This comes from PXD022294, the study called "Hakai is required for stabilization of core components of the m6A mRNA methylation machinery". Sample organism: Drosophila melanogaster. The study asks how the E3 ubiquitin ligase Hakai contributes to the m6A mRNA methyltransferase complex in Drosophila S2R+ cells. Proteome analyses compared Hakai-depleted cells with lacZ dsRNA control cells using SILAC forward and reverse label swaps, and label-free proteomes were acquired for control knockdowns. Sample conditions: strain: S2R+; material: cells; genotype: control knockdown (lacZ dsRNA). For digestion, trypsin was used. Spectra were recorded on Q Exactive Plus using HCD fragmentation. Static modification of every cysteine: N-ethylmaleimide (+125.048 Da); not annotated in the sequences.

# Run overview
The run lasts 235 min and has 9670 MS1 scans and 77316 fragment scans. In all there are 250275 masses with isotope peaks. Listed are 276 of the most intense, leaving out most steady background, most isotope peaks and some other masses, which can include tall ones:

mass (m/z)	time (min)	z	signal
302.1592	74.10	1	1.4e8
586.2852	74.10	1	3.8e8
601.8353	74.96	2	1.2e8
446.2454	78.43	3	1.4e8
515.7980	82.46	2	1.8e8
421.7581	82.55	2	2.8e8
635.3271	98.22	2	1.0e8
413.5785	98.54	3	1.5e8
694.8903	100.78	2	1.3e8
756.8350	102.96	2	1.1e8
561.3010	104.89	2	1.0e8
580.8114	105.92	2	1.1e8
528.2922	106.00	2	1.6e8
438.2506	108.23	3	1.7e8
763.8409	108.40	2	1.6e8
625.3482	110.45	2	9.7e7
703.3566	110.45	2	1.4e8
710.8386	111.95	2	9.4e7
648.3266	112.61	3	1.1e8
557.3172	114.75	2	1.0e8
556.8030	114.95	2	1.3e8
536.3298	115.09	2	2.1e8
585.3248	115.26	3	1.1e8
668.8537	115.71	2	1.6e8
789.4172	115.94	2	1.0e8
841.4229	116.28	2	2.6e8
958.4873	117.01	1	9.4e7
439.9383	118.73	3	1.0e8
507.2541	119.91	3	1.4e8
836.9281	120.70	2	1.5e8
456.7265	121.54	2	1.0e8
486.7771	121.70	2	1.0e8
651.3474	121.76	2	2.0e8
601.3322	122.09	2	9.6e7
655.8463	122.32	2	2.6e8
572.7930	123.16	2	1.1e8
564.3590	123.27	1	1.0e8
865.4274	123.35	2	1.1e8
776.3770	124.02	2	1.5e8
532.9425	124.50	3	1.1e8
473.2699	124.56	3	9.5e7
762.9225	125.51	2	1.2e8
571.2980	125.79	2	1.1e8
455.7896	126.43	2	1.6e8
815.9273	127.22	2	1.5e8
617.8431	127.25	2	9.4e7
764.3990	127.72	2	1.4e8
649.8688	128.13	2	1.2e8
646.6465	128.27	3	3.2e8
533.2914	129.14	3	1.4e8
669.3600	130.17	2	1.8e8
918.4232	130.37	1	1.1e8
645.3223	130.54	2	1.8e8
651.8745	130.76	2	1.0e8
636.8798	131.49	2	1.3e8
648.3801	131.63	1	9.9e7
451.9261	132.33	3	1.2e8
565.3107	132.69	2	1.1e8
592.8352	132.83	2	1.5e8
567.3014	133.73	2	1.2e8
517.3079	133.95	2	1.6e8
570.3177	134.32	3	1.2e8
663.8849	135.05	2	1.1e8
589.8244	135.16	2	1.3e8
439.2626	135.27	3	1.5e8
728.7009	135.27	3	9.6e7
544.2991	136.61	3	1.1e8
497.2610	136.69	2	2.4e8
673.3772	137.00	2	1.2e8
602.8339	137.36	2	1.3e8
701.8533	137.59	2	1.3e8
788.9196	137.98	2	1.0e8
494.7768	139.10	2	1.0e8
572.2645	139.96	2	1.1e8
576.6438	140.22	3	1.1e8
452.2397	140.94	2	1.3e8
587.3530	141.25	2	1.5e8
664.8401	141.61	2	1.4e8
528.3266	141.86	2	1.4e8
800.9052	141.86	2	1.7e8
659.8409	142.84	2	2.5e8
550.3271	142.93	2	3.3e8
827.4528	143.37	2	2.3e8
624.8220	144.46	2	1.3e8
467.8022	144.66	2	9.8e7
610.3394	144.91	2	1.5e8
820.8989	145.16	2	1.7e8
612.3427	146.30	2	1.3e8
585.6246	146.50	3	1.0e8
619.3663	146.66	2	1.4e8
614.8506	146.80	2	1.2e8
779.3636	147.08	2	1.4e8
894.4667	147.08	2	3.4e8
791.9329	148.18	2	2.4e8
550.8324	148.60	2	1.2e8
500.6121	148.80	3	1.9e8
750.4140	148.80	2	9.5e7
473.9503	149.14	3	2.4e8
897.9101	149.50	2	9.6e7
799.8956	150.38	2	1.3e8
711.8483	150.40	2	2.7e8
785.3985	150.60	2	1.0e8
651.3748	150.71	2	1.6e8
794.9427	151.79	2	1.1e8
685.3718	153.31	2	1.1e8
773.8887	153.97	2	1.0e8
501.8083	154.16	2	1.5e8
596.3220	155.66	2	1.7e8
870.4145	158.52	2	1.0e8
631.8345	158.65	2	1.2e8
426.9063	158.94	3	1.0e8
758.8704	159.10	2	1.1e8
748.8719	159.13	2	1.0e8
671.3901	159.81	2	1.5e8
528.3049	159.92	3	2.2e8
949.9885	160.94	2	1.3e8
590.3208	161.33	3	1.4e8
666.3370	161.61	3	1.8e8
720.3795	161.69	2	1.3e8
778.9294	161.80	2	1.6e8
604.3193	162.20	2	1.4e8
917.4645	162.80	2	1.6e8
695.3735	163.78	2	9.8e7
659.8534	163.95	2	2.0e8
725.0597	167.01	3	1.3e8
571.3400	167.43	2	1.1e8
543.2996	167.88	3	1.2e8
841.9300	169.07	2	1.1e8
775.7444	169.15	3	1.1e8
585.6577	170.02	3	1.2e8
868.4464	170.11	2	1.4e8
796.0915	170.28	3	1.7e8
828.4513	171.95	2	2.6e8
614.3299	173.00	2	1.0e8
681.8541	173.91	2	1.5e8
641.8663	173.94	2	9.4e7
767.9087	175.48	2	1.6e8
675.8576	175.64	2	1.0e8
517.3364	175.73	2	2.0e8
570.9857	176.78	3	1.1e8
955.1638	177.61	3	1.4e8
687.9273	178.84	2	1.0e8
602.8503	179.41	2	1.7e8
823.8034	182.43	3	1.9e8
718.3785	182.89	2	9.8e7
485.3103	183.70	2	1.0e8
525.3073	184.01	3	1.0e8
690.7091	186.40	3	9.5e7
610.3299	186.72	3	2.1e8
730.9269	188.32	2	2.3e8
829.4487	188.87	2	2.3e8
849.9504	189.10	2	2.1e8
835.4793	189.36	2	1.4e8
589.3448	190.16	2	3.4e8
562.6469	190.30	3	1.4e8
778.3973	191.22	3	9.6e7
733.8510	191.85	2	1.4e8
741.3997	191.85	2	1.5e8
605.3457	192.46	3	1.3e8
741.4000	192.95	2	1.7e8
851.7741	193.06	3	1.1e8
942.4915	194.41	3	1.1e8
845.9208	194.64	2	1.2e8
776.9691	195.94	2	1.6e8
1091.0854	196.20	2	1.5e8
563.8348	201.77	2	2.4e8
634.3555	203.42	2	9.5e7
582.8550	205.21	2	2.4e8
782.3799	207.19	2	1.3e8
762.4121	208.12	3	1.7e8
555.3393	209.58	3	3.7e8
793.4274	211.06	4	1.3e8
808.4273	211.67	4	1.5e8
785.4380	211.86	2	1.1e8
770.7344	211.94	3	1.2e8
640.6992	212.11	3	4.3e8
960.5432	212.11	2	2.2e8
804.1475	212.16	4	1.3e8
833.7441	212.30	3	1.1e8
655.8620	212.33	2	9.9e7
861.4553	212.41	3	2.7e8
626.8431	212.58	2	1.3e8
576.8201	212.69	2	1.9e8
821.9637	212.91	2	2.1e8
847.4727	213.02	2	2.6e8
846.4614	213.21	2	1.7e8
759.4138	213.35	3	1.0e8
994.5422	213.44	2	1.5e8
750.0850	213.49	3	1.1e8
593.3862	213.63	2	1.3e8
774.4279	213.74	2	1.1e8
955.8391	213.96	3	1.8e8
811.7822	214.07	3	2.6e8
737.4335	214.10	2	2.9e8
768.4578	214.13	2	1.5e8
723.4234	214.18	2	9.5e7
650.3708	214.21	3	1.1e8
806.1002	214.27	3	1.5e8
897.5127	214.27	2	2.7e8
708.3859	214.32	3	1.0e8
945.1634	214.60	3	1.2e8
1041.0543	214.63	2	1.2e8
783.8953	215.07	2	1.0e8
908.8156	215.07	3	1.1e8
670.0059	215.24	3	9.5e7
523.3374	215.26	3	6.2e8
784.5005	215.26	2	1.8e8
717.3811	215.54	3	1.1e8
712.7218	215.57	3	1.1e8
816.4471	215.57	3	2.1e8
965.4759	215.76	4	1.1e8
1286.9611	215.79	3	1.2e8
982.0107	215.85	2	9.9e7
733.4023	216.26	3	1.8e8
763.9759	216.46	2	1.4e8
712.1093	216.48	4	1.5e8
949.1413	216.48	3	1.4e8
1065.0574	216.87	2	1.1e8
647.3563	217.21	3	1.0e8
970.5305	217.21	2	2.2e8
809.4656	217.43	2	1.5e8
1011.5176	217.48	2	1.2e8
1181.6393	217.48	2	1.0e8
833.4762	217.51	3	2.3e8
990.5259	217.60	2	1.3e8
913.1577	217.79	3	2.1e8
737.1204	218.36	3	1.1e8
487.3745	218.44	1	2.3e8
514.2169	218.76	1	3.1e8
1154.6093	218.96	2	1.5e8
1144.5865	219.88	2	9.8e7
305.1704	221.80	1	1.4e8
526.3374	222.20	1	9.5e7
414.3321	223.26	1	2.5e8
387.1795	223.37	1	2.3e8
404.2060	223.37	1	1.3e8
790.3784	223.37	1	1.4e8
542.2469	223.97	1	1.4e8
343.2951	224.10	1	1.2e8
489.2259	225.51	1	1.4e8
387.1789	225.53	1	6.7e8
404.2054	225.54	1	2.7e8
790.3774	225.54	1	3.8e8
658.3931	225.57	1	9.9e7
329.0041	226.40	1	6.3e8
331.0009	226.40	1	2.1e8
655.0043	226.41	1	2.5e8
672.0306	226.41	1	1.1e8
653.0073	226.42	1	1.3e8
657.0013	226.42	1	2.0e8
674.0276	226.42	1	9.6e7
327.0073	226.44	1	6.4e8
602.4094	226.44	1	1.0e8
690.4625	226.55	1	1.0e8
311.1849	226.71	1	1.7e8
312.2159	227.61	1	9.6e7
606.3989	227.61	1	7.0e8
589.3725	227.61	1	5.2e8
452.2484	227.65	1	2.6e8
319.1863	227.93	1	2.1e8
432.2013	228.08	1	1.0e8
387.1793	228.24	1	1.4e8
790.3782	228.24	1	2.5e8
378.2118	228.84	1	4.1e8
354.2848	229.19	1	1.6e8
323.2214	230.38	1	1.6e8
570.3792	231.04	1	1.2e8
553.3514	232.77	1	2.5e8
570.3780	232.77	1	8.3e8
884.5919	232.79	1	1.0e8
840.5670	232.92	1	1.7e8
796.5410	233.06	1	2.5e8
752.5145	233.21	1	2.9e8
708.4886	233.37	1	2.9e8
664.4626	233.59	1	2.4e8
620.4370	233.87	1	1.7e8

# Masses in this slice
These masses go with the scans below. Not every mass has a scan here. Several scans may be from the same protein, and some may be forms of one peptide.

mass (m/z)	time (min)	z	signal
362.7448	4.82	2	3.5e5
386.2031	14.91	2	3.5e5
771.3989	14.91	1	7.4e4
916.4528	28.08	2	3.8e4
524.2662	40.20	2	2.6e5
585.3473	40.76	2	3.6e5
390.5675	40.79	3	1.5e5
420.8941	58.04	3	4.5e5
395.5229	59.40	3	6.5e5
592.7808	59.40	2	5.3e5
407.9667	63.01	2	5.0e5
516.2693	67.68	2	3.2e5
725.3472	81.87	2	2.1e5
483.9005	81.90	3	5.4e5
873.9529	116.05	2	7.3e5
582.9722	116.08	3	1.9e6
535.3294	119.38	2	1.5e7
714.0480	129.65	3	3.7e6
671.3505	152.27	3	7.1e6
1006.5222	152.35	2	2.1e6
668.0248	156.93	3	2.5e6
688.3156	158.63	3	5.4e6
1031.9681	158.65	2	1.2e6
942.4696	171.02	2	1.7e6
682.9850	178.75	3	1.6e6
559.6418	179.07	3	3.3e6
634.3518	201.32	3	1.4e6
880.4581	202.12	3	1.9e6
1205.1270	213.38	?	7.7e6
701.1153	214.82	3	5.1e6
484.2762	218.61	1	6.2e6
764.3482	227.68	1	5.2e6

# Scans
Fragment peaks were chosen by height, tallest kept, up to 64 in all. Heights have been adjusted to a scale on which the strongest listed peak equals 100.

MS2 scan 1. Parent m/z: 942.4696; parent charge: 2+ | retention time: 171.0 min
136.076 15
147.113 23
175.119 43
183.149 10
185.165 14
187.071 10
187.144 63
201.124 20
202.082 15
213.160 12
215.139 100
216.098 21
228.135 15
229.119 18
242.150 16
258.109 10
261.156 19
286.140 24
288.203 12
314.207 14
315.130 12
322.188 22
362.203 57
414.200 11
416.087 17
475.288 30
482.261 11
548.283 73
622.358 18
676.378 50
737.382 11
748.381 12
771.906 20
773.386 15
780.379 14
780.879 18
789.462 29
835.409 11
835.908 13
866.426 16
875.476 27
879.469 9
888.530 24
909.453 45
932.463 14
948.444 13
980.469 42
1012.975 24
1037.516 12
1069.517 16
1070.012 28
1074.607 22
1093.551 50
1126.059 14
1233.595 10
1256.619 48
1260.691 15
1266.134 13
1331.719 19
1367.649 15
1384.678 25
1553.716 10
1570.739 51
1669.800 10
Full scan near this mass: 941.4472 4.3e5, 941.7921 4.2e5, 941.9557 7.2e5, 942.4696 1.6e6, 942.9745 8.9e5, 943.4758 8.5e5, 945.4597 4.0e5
Ranked matches:
- TLVGEQYLNEDFITNK, probability 0.99
Source protein: Uncharacterized protein, isoform B (EP(2)2054, A1Z9K0)
Fragment assignments:
136.08: immonium Y
147.11: y1
185.17: int LV-28
187.07: int GE
187.14: a2
213.16: int LV
215.14: b2
216.10: int TN
228.14: int LN
258.11: int EQ
261.16: y2
286.14: int VGE
314.21: b3
315.13: int GEQ
362.20: y3
414.20: int VGEQ
475.29: y4
482.26: b5-18
622.36: y5
737.38: y6
773.39: b7-18
835.41: y14(2+)
835.91: y14(2+) M+1
866.43: y7
980.47: y8
1093.55: y9
1256.62: y10
1367.65: y11-17
1384.68: y11
1553.72: y13-17
1570.74: y13
1669.80: y14

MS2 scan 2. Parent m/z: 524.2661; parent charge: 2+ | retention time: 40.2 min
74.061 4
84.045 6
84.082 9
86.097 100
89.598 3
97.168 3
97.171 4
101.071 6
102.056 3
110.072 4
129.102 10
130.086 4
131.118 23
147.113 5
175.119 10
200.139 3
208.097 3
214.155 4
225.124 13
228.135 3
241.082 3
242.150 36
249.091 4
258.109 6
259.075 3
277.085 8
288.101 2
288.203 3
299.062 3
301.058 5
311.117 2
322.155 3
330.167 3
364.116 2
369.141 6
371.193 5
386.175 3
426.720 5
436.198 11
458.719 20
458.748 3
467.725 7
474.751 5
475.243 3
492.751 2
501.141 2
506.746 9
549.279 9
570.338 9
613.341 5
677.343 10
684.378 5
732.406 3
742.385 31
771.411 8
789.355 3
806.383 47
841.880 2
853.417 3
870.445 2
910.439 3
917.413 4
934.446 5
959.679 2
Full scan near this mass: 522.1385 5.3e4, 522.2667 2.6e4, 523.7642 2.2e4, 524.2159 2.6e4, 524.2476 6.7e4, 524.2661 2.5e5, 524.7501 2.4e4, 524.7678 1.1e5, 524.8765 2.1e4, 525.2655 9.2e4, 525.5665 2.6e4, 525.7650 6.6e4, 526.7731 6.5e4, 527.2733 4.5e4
Ranked matches:
- IQEQLNM(+15.99)R, probability 0.99
Source protein: Uncharacterized protein, isoform B (EP(2)2054, A1Z9K0)
Fragment assignments:
84.05: immonium E-18
86.10: immonium L/I
101.07: immonium Q
102.06: immonium E
175.12: y1
200.14: int LN-28
214.16: a2
225.12: b2-17
228.14: int LN
242.15: b2
258.11: int QE
322.16: y2
371.19: b3
436.20: y3
458.72: y7-18(2+)
467.73: y7(2+)
549.28: y4
613.34: y5-64
677.34: y5
742.39: y6-64
789.36: y6-17
806.38: y6
870.45: y7-64
917.41: y7-17
934.45: y7

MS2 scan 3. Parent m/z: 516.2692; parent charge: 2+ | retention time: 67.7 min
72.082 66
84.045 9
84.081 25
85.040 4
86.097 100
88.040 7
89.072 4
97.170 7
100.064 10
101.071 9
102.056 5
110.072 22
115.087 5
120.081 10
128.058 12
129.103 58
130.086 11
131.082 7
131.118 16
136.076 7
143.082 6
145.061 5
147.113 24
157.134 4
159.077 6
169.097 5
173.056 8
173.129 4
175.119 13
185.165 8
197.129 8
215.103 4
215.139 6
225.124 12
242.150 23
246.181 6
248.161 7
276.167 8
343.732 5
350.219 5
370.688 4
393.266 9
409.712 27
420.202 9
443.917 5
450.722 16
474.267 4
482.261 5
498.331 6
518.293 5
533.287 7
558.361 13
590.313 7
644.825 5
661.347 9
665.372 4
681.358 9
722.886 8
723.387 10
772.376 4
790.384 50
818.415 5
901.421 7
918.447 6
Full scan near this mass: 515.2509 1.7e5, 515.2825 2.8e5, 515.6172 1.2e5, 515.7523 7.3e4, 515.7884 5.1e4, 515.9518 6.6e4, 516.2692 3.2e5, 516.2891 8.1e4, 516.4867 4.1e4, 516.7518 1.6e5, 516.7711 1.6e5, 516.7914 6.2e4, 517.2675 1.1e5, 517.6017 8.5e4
Relative to scan 2, the neutral mass is about 15.99 Da lighter. The peaks in common include scan 2's b2 and y1. Moved by the same mass: that scan's y3 to 420.20, y4 to 533.29, y5 to 661.35, y6 to 790.38, y7 to 918.45.
Ranked matches:
- IQEQLNMR, probability 0.99
Source protein: Uncharacterized protein, isoform B (EP(2)2054, A1Z9K0)
Fragment assignments:
84.05: immonium E-18
86.10: immonium L/I
101.07: immonium Q
102.06: immonium E
175.12: y1
225.12: b2-17
242.15: b2
420.20: y3
450.72: y7-18(2+)
533.29: y4
661.35: y5
772.38: y6-18
790.38: y6
901.42: y7-17
918.45: y7

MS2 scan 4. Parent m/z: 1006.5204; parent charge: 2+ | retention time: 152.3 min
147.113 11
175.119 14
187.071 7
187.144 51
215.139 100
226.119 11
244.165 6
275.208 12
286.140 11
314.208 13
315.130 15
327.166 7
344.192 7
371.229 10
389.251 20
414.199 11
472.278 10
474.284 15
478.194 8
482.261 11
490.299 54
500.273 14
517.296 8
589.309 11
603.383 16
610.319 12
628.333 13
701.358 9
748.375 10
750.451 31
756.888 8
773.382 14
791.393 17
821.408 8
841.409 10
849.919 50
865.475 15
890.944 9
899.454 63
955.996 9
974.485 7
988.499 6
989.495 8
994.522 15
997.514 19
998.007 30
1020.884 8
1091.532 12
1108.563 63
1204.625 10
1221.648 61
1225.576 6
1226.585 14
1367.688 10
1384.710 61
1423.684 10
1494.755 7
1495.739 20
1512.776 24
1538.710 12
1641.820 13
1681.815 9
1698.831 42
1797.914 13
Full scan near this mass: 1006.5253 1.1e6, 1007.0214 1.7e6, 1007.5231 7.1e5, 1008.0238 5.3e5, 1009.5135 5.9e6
Compared with scan 1, this peptide measures about 128.10 Da heavier. Recurring here: that scan's b2, b3 and y1. Shifted by that mass: scan 1's y2 to 389.25 (y3 here), y3 to 490.30 (y4 here), y4 to 603.38 (y5 here), y5 to 750.45 (y6 here), y6 to 865.48 (y7 here).
Ranked matches:
- TLVGEQYLNEDFITNKK, probability 0.99
Source protein: Uncharacterized protein, isoform B (EP(2)2054, A1Z9K0)
Fragment assignments:
147.11: y1
187.07: int GE
187.14: a2
215.14: b2
275.21: y2
286.14: int VGE
314.21: b3
315.13: int GEQ
344.19: int TNK
371.23: b4
389.25: y3
414.20: int VGEQ
472.28: a5
478.19: int GEQY
482.26: b5-18
490.30: y4
500.27: b5
603.38: y5
610.32: b6-18
628.33: b6
748.38: y12-17(2+)
750.45: y6
756.89: y12(2+)
773.38: b7-18
791.39: b7
821.41: y13(2+)
841.41: y14-17(2+)
849.92: y14(2+)
865.48: y7
890.94: y15-17(2+)
899.45: y15(2+)
956.00: y16(2+)
994.52: y8
997.51: p-18(2+)
998.01: p-17(2+)
1091.53: y9-17
1108.56: y9
1204.63: y10-17
1221.65: y10
1367.69: y11-17
1384.71: y11
1494.76: y12-18
1495.74: y12-17
1512.78: y12
1641.82: y13
1681.82: y14-17
1698.83: y14
1797.91: y15

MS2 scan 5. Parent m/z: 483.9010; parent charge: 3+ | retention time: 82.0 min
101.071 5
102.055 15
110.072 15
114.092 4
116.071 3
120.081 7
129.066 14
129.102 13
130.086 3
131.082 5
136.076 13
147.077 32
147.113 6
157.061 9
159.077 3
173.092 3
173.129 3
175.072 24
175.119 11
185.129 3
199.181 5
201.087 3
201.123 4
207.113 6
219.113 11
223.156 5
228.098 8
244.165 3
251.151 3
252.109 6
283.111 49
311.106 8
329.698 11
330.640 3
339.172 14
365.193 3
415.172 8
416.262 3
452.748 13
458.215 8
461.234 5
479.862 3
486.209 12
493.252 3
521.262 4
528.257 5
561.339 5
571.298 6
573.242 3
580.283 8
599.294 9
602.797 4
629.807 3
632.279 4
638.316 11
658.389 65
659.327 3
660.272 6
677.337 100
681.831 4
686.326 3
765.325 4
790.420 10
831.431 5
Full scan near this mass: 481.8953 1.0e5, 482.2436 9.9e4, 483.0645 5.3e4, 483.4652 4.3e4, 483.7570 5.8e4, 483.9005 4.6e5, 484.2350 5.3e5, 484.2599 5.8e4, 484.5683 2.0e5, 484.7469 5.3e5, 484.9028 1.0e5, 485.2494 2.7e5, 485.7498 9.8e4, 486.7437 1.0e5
Ranked matches:
- SSAYNHIPSGNFR, probability 0.99
Source protein: Uncharacterized protein, isoform B (EP(2)2054, A1Z9K0)
Fragment assignments:
110.07: immonium H
120.08: immonium F
131.08: int SA-28
136.08: immonium Y
147.08: a2
157.06: b2-18
159.08: int SA
175.07: b2
175.12: y1
223.16: int HI-28
228.10: b3-18
251.15: int HI
252.11: int NH
330.64: b6(2+)
339.17: y6(2+)
365.19: int NHI
415.17: int YNH
486.21: int AYNH
493.25: y4
521.26: y9(2+)
528.26: int YNHI
580.28: y5
602.80: y10(2+)
629.81: y11-17(2+)
632.28: a6
638.32: y11(2+)
659.33: y6-18
660.27: b6
677.34: y6
681.83: y12(2+)
790.42: y7

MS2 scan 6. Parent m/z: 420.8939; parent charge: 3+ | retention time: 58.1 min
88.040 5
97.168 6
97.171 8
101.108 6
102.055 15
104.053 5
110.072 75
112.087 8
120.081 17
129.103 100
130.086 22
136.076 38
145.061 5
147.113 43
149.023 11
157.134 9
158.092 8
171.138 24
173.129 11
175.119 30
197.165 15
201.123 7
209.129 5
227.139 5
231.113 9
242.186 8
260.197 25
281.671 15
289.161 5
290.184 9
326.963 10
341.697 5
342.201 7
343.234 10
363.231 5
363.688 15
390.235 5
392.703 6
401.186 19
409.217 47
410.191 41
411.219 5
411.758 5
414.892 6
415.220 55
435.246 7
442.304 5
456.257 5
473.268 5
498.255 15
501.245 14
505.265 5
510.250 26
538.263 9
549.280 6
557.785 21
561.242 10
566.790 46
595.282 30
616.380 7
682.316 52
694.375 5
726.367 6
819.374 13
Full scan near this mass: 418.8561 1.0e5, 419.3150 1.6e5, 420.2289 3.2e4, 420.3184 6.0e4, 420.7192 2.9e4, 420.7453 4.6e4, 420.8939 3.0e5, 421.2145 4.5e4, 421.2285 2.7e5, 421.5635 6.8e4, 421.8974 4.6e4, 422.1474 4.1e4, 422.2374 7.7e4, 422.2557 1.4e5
Ranked matches:
- KLSIHSGESFR, probability 0.99
Source protein: Adenylate cyclase type 2 (Ac76E, Q9VW60)
Fragment assignments:
101.11: a1
102.06: immonium E
110.07: immonium H
112.09: immonium R-17
120.08: immonium F
145.06: int SG
158.09: y1-17
173.13: int LS-28
175.12: y1
201.12: int LS
242.19: b2
281.67: b5-17(2+)
290.18: b5(2+)
401.19: y7-18(2+)
409.22: y3
410.19: y7(2+)
414.89: p-18(3+)
415.22: p-17(3+)
442.30: b4
501.25: y9-18(2+)
510.25: y9(2+)
538.26: y4
557.79: y10-18(2+)
566.79: y10(2+)
595.28: y5
682.32: y6
819.37: y7

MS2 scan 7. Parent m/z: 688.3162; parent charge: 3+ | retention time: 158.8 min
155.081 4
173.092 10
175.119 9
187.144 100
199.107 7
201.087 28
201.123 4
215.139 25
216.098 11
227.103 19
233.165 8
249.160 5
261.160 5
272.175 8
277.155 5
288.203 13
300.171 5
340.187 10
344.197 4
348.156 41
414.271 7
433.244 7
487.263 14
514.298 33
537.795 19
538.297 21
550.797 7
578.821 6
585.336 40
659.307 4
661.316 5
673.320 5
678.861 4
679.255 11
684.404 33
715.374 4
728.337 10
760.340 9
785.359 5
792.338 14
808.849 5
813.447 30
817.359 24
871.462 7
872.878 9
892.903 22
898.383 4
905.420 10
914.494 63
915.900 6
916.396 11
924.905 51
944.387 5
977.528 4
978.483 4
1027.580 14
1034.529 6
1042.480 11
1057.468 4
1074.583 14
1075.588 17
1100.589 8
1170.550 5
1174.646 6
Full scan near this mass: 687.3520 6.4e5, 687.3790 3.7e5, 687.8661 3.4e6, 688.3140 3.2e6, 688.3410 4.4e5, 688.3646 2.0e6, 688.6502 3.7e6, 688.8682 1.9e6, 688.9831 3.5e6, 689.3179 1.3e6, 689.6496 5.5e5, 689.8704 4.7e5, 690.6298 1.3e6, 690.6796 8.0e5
Ranked matches:
- TLSQNSDFQHIIEM(+15.99)CR, probability 0.99
Source protein: Uncharacterized protein, isoform B (EP(2)2054, A1Z9K0)
Fragment assignments:
175.12: y1
187.14: a2
215.14: b2
659.31: y9(2+)
679.26: y4
728.34: y5-64
760.34: y11(2+)
785.36: y12-64(2+)
792.34: y5
808.85: y12-17(2+)
817.36: y12(2+)
872.88: y13-17(2+)
892.90: y14-64(2+)
905.42: y6
915.90: y14-18(2+)
916.40: y14-17(2+)
924.91: y14(2+)
978.48: y7-64
1042.48: y7
1170.55: y8
Probable second peptide in the scan: AEFLTEVAPEIR, 2+, precursor 687.87. Ions: b2 201.09, y2 288.20, b3 348.16, y4 514.30, y5 585.34, y6 684.40, y7 813.45, y8 914.49, y9 1027.58, y10 1174.65

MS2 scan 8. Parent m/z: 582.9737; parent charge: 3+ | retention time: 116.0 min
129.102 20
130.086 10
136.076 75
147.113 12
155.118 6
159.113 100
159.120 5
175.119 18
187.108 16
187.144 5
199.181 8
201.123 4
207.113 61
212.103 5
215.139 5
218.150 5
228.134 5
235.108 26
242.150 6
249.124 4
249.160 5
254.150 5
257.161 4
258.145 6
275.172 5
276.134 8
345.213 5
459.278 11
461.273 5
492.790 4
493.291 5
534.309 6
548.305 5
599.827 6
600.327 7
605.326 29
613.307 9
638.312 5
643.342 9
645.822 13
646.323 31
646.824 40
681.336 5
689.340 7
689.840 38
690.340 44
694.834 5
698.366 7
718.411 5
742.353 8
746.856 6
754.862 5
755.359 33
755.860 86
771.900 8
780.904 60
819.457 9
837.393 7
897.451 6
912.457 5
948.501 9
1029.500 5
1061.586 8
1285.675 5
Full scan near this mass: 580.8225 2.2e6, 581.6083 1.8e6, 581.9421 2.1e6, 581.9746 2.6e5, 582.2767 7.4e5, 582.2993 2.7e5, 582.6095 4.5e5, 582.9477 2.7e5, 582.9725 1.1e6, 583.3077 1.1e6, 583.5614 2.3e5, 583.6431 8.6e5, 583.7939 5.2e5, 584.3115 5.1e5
Ranked matches:
- SVFQSHLETLGSSVQK, probability 0.99
Source protein: Protein patched (ptc, P18502)
Fragment assignments:
129.10: y1-18
130.09: y1-17
147.11: y1
159.11: a2
187.11: b2
257.16: y2-18
258.15: y2-17
275.17: y2
461.27: y4
548.31: y5
599.83: y11(2+)
600.33: y11(2+) M+1
605.33: y6
643.34: y12(2+)
698.37: y13-18(2+)
718.41: y7
771.90: y14-18(2+)
780.90: y14(2+)
819.46: y8
948.50: y9
1029.50: b9
1061.59: y10
1285.68: y12

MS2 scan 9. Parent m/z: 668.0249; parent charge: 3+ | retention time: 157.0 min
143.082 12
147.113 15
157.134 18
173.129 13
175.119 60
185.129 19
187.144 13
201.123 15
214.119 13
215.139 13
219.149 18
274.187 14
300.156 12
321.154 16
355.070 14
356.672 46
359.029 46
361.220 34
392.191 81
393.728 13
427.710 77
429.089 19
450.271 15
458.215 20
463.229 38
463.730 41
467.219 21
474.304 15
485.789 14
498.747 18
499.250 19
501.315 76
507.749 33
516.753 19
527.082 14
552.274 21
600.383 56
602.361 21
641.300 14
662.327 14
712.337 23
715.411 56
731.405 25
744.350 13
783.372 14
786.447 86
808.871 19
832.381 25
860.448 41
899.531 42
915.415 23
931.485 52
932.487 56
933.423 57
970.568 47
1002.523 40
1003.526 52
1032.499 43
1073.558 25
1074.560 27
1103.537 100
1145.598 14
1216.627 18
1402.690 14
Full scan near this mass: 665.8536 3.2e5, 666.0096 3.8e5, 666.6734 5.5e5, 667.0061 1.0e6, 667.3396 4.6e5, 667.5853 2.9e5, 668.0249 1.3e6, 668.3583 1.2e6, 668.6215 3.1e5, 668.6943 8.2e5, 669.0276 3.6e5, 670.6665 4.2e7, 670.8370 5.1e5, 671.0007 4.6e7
Ranked matches: none found
A peptide near this m/z would explain some peaks: QNNAAAAAAAAAAAEEQISVR, 3+, precursor 666.67. Ions: y1 175.12, y2 274.19, y3 361.22, y4 474.30, y5 602.36, b7 641.30, b8 712.34, y6 731.41, b9 783.37, y7 860.45, y8 931.49, y9 1002.52, y10 1073.56

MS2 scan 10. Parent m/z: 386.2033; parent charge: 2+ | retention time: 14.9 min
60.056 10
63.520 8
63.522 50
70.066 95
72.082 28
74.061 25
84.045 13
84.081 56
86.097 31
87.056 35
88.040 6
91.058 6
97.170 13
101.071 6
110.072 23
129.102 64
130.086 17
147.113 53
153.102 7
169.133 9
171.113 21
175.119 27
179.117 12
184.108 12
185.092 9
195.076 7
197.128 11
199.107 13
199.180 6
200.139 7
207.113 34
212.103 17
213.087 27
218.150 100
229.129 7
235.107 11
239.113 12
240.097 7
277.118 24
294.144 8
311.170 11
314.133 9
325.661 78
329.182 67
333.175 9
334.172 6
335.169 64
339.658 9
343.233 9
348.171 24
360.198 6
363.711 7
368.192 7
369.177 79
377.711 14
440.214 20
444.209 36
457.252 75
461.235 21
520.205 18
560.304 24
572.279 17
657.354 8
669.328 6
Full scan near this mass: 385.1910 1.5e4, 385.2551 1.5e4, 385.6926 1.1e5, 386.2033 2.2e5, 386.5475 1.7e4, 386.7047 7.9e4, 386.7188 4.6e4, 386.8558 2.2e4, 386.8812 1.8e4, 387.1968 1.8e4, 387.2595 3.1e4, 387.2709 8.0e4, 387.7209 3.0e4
Ranked matches:
- NPVQDAK, probability 0.99
Source protein: Uncharacterized protein, isoform B (EP(2)2054, A1Z9K0)
Fragment assignments:
70.07: immonium P
72.08: immonium V
84.05: immonium Q-17
84.08: immonium K-17
87.06: a1
88.04: immonium D
101.07: immonium Q
129.10: y1-18
130.09: y1-17
147.11: y1
184.11: a2
195.08: b2-17
200.14: y2-18
212.10: b2
218.15: y2
294.14: b3-17
311.17: b3
329.18: y6(2+)
333.18: y3
440.21: int PVQD
444.21: y4-17
461.24: y4
560.30: y5
657.35: y6

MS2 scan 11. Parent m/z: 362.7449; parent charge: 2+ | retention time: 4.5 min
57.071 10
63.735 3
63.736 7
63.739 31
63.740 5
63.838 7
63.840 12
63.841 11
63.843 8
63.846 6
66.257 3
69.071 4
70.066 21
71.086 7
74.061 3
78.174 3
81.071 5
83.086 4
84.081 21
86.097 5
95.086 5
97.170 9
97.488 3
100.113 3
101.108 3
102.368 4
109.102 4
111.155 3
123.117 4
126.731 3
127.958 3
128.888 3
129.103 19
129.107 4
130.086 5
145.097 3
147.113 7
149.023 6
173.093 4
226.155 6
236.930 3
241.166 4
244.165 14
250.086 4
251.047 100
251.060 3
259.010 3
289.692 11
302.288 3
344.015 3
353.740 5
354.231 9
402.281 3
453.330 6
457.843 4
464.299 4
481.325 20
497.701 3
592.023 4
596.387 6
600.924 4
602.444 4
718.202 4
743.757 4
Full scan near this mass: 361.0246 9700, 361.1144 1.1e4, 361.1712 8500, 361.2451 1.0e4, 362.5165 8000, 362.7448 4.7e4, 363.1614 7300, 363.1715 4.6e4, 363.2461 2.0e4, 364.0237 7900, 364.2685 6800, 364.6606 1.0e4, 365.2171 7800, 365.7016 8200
Ranked matches: unassigned

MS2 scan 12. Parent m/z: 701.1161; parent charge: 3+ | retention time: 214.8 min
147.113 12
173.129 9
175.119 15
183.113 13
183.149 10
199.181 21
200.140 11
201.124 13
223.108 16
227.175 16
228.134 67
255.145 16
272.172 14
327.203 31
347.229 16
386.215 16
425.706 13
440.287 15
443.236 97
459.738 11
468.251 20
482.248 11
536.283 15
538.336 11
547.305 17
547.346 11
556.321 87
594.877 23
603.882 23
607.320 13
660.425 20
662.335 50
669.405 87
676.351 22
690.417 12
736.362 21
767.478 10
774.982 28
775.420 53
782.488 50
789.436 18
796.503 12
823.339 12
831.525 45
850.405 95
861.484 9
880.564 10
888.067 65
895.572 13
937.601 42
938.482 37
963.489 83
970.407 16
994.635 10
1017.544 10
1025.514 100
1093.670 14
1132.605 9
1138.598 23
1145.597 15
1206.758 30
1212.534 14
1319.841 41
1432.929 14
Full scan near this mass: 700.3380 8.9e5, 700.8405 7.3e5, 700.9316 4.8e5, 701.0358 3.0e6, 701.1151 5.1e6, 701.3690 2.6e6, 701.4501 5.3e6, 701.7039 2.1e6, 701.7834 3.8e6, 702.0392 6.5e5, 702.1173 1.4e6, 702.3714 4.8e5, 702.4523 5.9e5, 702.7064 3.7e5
Ranked matches:
- LNVLLSRPISLLILIGNPR, probability 0.90
Source protein: Uncharacterized protein, isoform B (EP(2)2054, A1Z9K0)
Fragment assignments:
173.13: int LS-28
175.12: y1
183.11: int LS-18
199.18: int LL-28
200.14: a2
201.12: int LS
227.18: int LL
228.13: b2
255.15: y2-17
272.17: y2
327.20: b3
386.22: y3
440.29: b4
443.24: y4
538.34: b10-18(2+)
556.32: y5
594.88: b11-18(2+)
603.88: b11(2+)
660.43: b12(2+)
669.41: y6
774.98: y14(2+)
782.49: y7
796.50: b7
831.53: y15(2+)
888.07: y16(2+)
895.57: y8
937.60: y17(2+)
1093.67: b10
1206.76: b11
1319.84: b12
1432.93: b13

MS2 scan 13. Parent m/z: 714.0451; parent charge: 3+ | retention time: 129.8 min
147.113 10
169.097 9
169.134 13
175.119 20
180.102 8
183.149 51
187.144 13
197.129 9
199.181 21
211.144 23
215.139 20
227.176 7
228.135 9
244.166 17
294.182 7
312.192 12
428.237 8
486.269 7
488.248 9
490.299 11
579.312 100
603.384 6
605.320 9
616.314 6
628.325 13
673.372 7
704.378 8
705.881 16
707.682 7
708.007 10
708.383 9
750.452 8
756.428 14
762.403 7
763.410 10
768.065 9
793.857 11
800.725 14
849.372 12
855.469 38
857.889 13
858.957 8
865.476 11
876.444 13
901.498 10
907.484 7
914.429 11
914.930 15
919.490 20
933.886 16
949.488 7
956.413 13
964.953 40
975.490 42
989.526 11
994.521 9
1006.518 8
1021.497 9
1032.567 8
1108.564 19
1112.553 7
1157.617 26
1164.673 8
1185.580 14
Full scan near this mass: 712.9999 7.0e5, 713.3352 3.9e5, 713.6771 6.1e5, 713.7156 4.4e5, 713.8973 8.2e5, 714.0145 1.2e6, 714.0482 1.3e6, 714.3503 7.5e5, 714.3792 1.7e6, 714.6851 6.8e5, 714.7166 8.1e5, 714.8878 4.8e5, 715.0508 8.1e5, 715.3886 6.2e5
Against scan 4, this peptide measures about 128.09 Da heavier. Shared peaks include that scan's y1, y4, y5, y6, y7, y8 and y9. Shifted by that mass: scan 4's b6 to 756.43 (b7 here), b7 to 919.49 (b8 here).
Ranked matches:
- KTLVGEQYLNEDFITNKK, probability 0.99
Source protein: Uncharacterized protein, isoform B (EP(2)2054, A1Z9K0)
Fragment assignments:
147.11: y1
490.30: y4
603.38: y5
750.45: y6
756.43: b7
865.48: y7
876.44: b15(2+)
919.49: b8
994.52: y8
1006.52: y17(2+)
1032.57: b9
1108.56: y9

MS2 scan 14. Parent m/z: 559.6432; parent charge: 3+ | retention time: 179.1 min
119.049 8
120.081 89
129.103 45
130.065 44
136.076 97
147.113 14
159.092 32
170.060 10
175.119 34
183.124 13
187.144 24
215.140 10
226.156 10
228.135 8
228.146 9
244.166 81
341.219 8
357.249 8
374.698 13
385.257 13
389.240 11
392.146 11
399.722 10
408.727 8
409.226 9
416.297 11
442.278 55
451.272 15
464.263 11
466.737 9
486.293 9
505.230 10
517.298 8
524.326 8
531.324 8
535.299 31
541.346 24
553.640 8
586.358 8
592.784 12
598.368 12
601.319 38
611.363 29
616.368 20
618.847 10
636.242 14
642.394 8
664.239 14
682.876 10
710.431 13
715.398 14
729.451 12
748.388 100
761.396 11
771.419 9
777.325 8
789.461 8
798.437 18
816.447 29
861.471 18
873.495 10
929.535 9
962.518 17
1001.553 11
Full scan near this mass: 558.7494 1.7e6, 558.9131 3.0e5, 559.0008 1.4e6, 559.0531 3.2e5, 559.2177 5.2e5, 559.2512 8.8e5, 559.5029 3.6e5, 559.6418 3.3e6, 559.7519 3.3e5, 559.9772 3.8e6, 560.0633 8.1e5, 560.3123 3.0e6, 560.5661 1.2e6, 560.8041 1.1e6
Ranked matches:
- KKSELETIFDELPK, probability 0.99
Source protein: Uncharacterized protein, isoform B (EP(2)2054, A1Z9K0)
Fragment assignments:
120.08: immonium F
129.10: b2(2+)
147.11: y1
187.14: int TI-28
215.14: int TI
226.16: y2-18
228.14: b4-18(2+)
244.17: y2
357.25: y3
374.70: y6(2+)
392.15: int FDE
399.72: b7-18(2+)
408.73: b7(2+)
486.29: y4
505.23: int IFDE
553.64: p-18(3+)
586.36: b5
601.32: y5
715.40: b6
748.39: y6
798.44: b7-18
816.45: b7
861.47: y7
929.54: b8
962.52: y8

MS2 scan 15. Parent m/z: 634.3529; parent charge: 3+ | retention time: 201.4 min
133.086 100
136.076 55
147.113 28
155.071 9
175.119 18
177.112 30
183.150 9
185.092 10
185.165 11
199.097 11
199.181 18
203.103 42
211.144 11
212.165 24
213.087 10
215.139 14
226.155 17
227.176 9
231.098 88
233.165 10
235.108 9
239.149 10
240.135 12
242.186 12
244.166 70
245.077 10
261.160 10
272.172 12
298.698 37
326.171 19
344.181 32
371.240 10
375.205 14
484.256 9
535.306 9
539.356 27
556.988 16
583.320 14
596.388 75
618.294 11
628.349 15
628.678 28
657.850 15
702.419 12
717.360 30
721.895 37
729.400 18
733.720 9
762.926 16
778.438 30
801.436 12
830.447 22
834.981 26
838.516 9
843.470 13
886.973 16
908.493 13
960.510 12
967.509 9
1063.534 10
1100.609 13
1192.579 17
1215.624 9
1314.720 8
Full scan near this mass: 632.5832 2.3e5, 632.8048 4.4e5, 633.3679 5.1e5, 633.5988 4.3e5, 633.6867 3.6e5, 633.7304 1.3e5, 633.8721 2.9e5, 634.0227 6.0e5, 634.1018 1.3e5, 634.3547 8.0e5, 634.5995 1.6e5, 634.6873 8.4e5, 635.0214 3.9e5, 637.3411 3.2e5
Ranked matches:
- KSELETIFDELPKVPR, probability 0.99
Source protein: Uncharacterized protein, isoform B (EP(2)2054, A1Z9K0)
Fragment assignments:
175.12: y1
272.17: y2
298.70: y5(2+)
326.17: int LET-18
344.18: int LET
371.24: y3
596.39: y5
628.35: p-18(3+)
628.68: p-17(3+)
801.44: b7
838.52: y7
886.97: y15(2+)
1063.53: b9
1100.61: y9
1192.58: b10

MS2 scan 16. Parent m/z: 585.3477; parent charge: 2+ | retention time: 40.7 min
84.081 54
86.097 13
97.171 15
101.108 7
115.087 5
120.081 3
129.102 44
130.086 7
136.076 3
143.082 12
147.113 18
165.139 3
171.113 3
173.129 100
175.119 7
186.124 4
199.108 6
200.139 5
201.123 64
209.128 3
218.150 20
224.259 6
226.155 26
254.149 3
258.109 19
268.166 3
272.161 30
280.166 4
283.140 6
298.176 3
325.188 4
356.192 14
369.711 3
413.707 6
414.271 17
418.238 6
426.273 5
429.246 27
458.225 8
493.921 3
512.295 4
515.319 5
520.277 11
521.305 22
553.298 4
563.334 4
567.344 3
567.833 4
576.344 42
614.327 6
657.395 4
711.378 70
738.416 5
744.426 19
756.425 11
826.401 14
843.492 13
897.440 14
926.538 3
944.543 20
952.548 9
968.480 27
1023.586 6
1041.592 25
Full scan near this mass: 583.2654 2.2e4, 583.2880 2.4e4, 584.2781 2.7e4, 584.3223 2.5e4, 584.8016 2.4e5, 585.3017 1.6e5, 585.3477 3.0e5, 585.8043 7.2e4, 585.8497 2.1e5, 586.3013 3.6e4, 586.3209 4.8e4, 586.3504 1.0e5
Ranked matches:
- KPTVSAATPVAK, probability 0.99
Source protein: Uncharacterized protein, isoform B (EP(2)2054, A1Z9K0)
Fragment assignments:
84.08: immonium K-17
101.11: a1
129.10: y1-18
130.09: y1-17
147.11: y1
200.14: y2-18
201.12: y2-17
209.13: b2-17
218.15: y2
226.16: b2
268.17: int PVA
280.17: int PTV-18
298.18: int PTV
369.71: b8-18(2+)
414.27: y4
418.24: b9-18(2+)
426.27: b4
512.30: b11(2+)
515.32: y5
521.31: y11(2+)
576.34: p-18(2+)
657.40: y7
738.42: b8-18
744.43: y8
756.43: b8
843.49: y9
926.54: y10-18
944.54: y10
952.55: b10
1023.59: b11
1041.59: y11
Probable second peptide in the scan: SIAADPGQPNAK, 2+, precursor 584.80. Ions: b3 272.16, y4 429.25, b5 458.23, y6 614.33, y7 711.38, y8 826.40, y9 897.44, y10 968.48

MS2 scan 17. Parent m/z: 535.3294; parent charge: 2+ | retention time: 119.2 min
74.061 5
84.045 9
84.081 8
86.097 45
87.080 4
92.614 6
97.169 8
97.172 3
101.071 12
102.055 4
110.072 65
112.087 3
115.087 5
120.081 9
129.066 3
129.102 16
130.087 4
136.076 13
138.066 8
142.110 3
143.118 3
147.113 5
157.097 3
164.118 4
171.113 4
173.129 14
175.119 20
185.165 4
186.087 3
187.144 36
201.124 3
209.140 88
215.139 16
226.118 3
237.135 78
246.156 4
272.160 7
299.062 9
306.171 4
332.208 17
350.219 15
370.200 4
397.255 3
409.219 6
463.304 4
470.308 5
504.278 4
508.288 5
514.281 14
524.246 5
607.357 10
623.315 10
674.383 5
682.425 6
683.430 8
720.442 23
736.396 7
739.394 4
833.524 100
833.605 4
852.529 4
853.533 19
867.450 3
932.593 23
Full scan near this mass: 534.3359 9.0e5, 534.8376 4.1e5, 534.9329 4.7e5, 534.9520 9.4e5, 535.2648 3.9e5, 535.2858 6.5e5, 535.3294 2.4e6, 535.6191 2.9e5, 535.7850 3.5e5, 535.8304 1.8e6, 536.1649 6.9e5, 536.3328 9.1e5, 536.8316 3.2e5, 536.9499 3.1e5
Ranked matches:
- HVIIVSFVR, probability 0.99
Source protein: Uncharacterized protein, isoform B (EP(2)2054, A1Z9K0)
Fragment assignments:
86.10: immonium L/I
110.07: immonium H
112.09: immonium R-17
120.08: immonium F
175.12: y1
209.14: a2
237.14: b2
332.21: b3-18
350.22: b3
463.30: b4
508.29: y4
607.36: y5
720.44: y6
833.52: y7
932.59: y8
Probable second peptide in the scan: M(+15.99)RPLPQQLVDYAR, 3+, precursor 534.95. Ions: y2 246.16, y3 409.22, b4 514.28, y4 524.25, y5 623.32, y6 736.40, b6 739.39, b7 867.45

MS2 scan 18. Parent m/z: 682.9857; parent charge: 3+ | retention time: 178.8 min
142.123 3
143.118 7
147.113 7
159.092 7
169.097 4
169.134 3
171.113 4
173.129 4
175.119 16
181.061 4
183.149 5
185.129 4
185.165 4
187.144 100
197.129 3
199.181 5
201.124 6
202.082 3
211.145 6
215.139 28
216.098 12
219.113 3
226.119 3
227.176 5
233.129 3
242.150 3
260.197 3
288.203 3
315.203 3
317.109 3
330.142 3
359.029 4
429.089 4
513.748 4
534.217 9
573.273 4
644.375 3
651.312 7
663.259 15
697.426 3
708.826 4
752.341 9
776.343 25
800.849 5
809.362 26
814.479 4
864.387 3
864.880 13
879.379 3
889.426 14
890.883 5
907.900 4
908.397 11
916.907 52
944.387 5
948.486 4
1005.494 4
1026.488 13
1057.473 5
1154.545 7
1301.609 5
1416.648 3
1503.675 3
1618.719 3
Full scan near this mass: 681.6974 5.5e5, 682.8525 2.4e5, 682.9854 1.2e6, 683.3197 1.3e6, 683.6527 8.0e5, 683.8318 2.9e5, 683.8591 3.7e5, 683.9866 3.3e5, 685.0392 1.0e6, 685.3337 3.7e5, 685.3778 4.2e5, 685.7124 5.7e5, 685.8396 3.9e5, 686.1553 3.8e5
Relative to scan 7, the neutral mass is about 15.99 Da lighter. The peaks in common include scan 7's b2 and y1. Shifted by that mass: scan 7's y4 to 663.26, y5 to 776.34, y6 to 889.43, y7 to 1026.49, y8 to 1154.55.
Ranked matches:
- TLSQNSDFQHIIEMCR, probability 0.99
Source protein: Uncharacterized protein, isoform B (EP(2)2054, A1Z9K0)
Fragment assignments:
173.13: int LS-28
175.12: y1
187.14: a2
197.13: b2-18
199.18: int II-28
201.12: int LS
202.08: int NS
215.14: b2
216.10: int SQ
227.18: int II
317.11: int NSD
330.14: int SQN
513.75: y7(2+)
534.22: y3
651.31: y9(2+)
663.26: y4
708.83: y10(2+)
752.34: y11(2+)
776.34: y5
800.85: y12-17(2+)
809.36: y12(2+)
864.39: y13-18(2+)
864.88: y13-17(2+)
889.43: y6
907.90: y14-18(2+)
908.40: y14-17(2+)
916.91: y14(2+)
1026.49: y7
1154.55: y8
1301.61: y9
1416.65: y10
1503.68: y11

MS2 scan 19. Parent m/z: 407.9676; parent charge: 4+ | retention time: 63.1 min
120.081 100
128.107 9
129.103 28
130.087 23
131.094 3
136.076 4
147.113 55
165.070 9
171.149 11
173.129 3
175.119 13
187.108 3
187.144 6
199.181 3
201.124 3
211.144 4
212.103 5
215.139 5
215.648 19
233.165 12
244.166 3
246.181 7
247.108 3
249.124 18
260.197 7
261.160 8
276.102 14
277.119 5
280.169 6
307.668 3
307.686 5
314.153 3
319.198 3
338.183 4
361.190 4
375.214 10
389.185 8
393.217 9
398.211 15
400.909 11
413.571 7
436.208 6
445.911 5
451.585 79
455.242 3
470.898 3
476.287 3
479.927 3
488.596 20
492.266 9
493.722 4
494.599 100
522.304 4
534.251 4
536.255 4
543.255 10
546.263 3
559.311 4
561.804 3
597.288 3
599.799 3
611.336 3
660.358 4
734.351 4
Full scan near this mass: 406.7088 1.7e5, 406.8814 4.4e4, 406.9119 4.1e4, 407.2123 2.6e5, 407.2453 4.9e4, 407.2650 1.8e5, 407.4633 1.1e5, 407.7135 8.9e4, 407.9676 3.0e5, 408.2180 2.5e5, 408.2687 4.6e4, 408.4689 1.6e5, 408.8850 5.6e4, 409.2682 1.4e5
Ranked matches:
- FENVRPTPEEVRR, probability 0.85
Source protein: Uncharacterized protein, isoform B (EP(2)2054, A1Z9K0)
Fragment assignments:
120.08: immonium F
175.12: y1
215.65: y3(2+)
249.12: a2
277.12: b2
280.17: y4(2+)
393.22: y6(2+)
413.57: y10(3+)
451.59: y11(3+)
492.27: y8(2+)
494.60: y12(3+)
561.80: y9-17(2+)
611.34: y10-17(2+)

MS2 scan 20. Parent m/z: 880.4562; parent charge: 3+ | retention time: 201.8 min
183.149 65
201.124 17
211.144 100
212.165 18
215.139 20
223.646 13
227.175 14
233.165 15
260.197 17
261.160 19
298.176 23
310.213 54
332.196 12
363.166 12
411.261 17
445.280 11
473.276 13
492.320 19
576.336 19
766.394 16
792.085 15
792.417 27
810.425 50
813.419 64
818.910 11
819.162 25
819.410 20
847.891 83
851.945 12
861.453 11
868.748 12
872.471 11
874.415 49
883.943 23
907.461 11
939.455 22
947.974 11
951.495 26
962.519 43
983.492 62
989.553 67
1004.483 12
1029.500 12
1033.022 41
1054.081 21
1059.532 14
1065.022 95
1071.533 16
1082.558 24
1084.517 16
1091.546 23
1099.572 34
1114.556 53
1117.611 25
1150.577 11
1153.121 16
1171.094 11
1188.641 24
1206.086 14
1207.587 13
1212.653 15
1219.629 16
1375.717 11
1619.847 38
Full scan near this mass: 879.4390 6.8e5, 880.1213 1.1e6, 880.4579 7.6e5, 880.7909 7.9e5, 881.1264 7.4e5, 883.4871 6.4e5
Ranked matches:
- SLPLVYAQM(+15.99)PFYLHGLTDTSQIK selected as M+1, probability 0.99
Source protein: Protein patched (ptc, P18502)
Fragment assignments:
201.12: b2
260.20: y2
298.18: b3
310.21: int PLV
363.17: int YAQ
411.26: b4
473.28: int PLVY
492.32: b5-18
576.34: y5
792.42: y7
810.43: y14(2+)
813.42: y21(3+)
851.95: y15-64(2+)
883.94: y15(2+)
939.46: y16-17(2+)
947.97: y16(2+)
951.50: y17-64(2+)
962.52: y9
983.49: y17(2+)
1033.02: y18-64(2+)
1065.02: y18(2+)
1082.56: y19-64(2+)
1099.57: y10
1114.56: y19(2+)
1171.09: y20(2+)
1212.65: y11
1219.63: y21(2+)
1375.72: y12
1619.85: y14

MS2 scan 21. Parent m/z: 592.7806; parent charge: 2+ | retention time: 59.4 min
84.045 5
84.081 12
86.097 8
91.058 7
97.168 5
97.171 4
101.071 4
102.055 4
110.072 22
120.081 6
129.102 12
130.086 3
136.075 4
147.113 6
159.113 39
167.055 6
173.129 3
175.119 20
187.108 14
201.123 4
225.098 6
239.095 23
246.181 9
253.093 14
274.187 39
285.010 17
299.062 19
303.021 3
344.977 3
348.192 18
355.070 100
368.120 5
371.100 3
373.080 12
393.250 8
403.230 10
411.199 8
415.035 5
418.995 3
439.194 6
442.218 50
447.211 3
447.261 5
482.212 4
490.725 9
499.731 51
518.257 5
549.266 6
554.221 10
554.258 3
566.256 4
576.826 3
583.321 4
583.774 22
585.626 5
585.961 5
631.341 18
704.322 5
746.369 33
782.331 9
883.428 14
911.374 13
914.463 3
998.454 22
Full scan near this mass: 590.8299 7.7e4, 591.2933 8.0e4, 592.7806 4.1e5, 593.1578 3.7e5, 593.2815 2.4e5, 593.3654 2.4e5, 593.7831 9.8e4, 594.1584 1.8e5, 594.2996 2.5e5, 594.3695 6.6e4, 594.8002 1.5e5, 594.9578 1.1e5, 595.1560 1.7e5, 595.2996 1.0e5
Ranked matches:
- SVDHDLDEVR, probability 0.99
Source protein: Uncharacterized protein, isoform B (EP(2)2054, A1Z9K0)
Fragment assignments:
84.05: immonium E-18
86.10: immonium L/I
102.06: immonium E
110.07: immonium H
159.11: a2
175.12: y1
187.11: b2
225.10: int DH-28
253.09: int DH
274.19: y2
368.12: int DHD
403.23: y3
411.20: a4
439.19: b4
442.22: y7(2+)
490.73: y8-18(2+)
499.73: y8(2+)
518.26: y4
549.27: y9(2+)
554.22: b5
583.77: p-18(2+)
631.34: y5
746.37: y6
782.33: b7
883.43: y7
911.37: b8
998.45: y8

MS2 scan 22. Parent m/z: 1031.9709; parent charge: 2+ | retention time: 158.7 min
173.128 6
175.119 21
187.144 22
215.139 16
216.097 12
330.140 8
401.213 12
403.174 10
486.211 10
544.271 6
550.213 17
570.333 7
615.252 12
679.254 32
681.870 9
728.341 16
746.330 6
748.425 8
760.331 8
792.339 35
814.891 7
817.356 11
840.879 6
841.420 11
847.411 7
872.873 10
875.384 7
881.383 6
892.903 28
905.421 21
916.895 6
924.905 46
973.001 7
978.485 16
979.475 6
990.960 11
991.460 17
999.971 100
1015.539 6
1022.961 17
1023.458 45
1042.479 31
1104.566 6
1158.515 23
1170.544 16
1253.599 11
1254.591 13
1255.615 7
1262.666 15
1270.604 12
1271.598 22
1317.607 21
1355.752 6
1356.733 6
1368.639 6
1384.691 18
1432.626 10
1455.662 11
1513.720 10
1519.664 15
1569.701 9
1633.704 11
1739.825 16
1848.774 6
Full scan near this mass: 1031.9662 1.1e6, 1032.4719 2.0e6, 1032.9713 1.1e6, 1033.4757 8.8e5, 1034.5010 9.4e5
Same neutral mass as scan 7, in a different charge state and at about the same time. Recurring here: scan 7's y4, y5, y6, y7, y8, y11(2+), y12(2+) and y14(2+).
Ranked matches:
- TLSQNSDFQHIIEM(+15.99)CR, probability 0.99
Source protein: Uncharacterized protein, isoform B (EP(2)2054, A1Z9K0)
Fragment assignments:
175.12: y1
187.14: a2
215.14: b2
216.10: int SQ
330.14: int SQN
403.17: y2
486.21: y3-64
544.27: b5
550.21: y3
615.25: y4-64
679.25: y4
728.34: y5-64
746.33: b7
760.33: y11(2+)
792.34: y5
817.36: y12(2+)
841.42: y6-64
872.87: y13-17(2+)
875.38: b8-18
881.38: y13(2+)
892.90: y14-64(2+)
905.42: y6
924.91: y14(2+)
978.49: y7-64
999.97: p-64(2+)
1022.96: p-18(2+)
1023.46: p-17(2+)
1042.48: y7
1158.52: b10
1170.54: y8
1253.60: b11-18
1254.59: b11-17
1271.60: b11
1317.61: y9
1368.64: y10-64
1384.69: b12
1432.63: y10
1455.66: y11-64
1513.72: b13
1519.66: y11
1569.70: y12-64
1633.70: y12
1848.77: y14

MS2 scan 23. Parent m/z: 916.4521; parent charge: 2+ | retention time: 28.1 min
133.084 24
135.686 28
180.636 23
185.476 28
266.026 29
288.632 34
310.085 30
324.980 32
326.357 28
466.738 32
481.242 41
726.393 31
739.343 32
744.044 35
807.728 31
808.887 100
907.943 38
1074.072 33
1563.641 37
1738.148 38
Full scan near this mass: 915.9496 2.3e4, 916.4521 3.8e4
Ranked matches: no peptide assigned

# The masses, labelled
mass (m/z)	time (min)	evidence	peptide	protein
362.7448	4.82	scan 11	unassigned	-
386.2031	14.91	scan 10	NPVQDAK	Uncharacterized protein, isoform B (A1Z9K0)
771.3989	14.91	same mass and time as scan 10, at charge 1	NPVQDAK	Uncharacterized protein, isoform B (A1Z9K0)
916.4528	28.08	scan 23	unassigned	-
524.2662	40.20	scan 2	IQEQLNM(+15.99)R	Uncharacterized protein, isoform B (A1Z9K0)
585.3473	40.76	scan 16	KPTVSAATPVAK	Uncharacterized protein, isoform B (A1Z9K0)
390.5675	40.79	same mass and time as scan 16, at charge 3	KPTVSAATPVAK	Uncharacterized protein, isoform B (A1Z9K0)
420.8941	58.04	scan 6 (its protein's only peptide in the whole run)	KLSIHSGESFR	Ac76E (rests on one peptide)
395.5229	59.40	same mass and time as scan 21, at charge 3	SVDHDLDEVR	Uncharacterized protein, isoform B (A1Z9K0)
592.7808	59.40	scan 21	SVDHDLDEVR	Uncharacterized protein, isoform B (A1Z9K0)
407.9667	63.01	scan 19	FENVRPTPEEVRR	Uncharacterized protein, isoform B (A1Z9K0)
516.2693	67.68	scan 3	IQEQLNMR	Uncharacterized protein, isoform B (A1Z9K0)
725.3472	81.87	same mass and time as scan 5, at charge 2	SSAYNHIPSGNFR	Uncharacterized protein, isoform B (A1Z9K0)
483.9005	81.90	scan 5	SSAYNHIPSGNFR	Uncharacterized protein, isoform B (A1Z9K0)
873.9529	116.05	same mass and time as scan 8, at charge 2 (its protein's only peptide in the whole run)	SVFQSHLETLGSSVQK	ptc (rests on one peptide)
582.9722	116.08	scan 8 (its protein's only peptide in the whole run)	SVFQSHLETLGSSVQK	ptc (rests on one peptide)
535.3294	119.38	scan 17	HVIIVSFVR	Uncharacterized protein, isoform B (A1Z9K0)
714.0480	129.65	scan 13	KTLVGEQYLNEDFITNKK	Uncharacterized protein, isoform B (A1Z9K0)
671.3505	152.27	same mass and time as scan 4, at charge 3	TLVGEQYLNEDFITNKK	Uncharacterized protein, isoform B (A1Z9K0)
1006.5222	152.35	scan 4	TLVGEQYLNEDFITNKK	Uncharacterized protein, isoform B (A1Z9K0)
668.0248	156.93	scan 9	unassigned	-
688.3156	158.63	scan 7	TLSQNSDFQHIIEM(+15.99)CR	Uncharacterized protein, isoform B (A1Z9K0)
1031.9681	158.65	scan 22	TLSQNSDFQHIIEM(+15.99)CR	Uncharacterized protein, isoform B (A1Z9K0)
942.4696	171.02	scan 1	TLVGEQYLNEDFITNK	Uncharacterized protein, isoform B (A1Z9K0)
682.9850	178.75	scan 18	TLSQNSDFQHIIEMCR	Uncharacterized protein, isoform B (A1Z9K0)
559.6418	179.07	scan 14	KKSELETIFDELPK	Uncharacterized protein, isoform B (A1Z9K0)
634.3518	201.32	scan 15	KSELETIFDELPKVPR	Uncharacterized protein, isoform B (A1Z9K0)
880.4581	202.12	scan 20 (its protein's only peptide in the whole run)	SLPLVYAQM(+15.99)PFYLHGLTDTSQIK selected as M+1	ptc (rests on one peptide)
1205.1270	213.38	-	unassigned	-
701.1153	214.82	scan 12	LNVLLSRPISLLILIGNPR	Uncharacterized protein, isoform B (A1Z9K0)
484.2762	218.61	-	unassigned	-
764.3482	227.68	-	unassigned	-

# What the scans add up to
- Scans 1, 2, 3, 4, 5, 7, 10, 12, 13, 14, 15, 16, 17, 18, 19, 21 and 22: 14 peptides of Uncharacterized protein, isoform B (EP(2)2054, A1Z9K0). These scans cover residues 952-959, 978-986, 1001-1035, 1038-1055, 1087-1093, 1111-1137, 1200-1211 and 1262-1287 of its 1333 residues.
- Scans 8 and 20: 2 peptides of Protein patched (ptc, P18502). These scans cover residues 57-72 and 894-916 of its 1286 residues.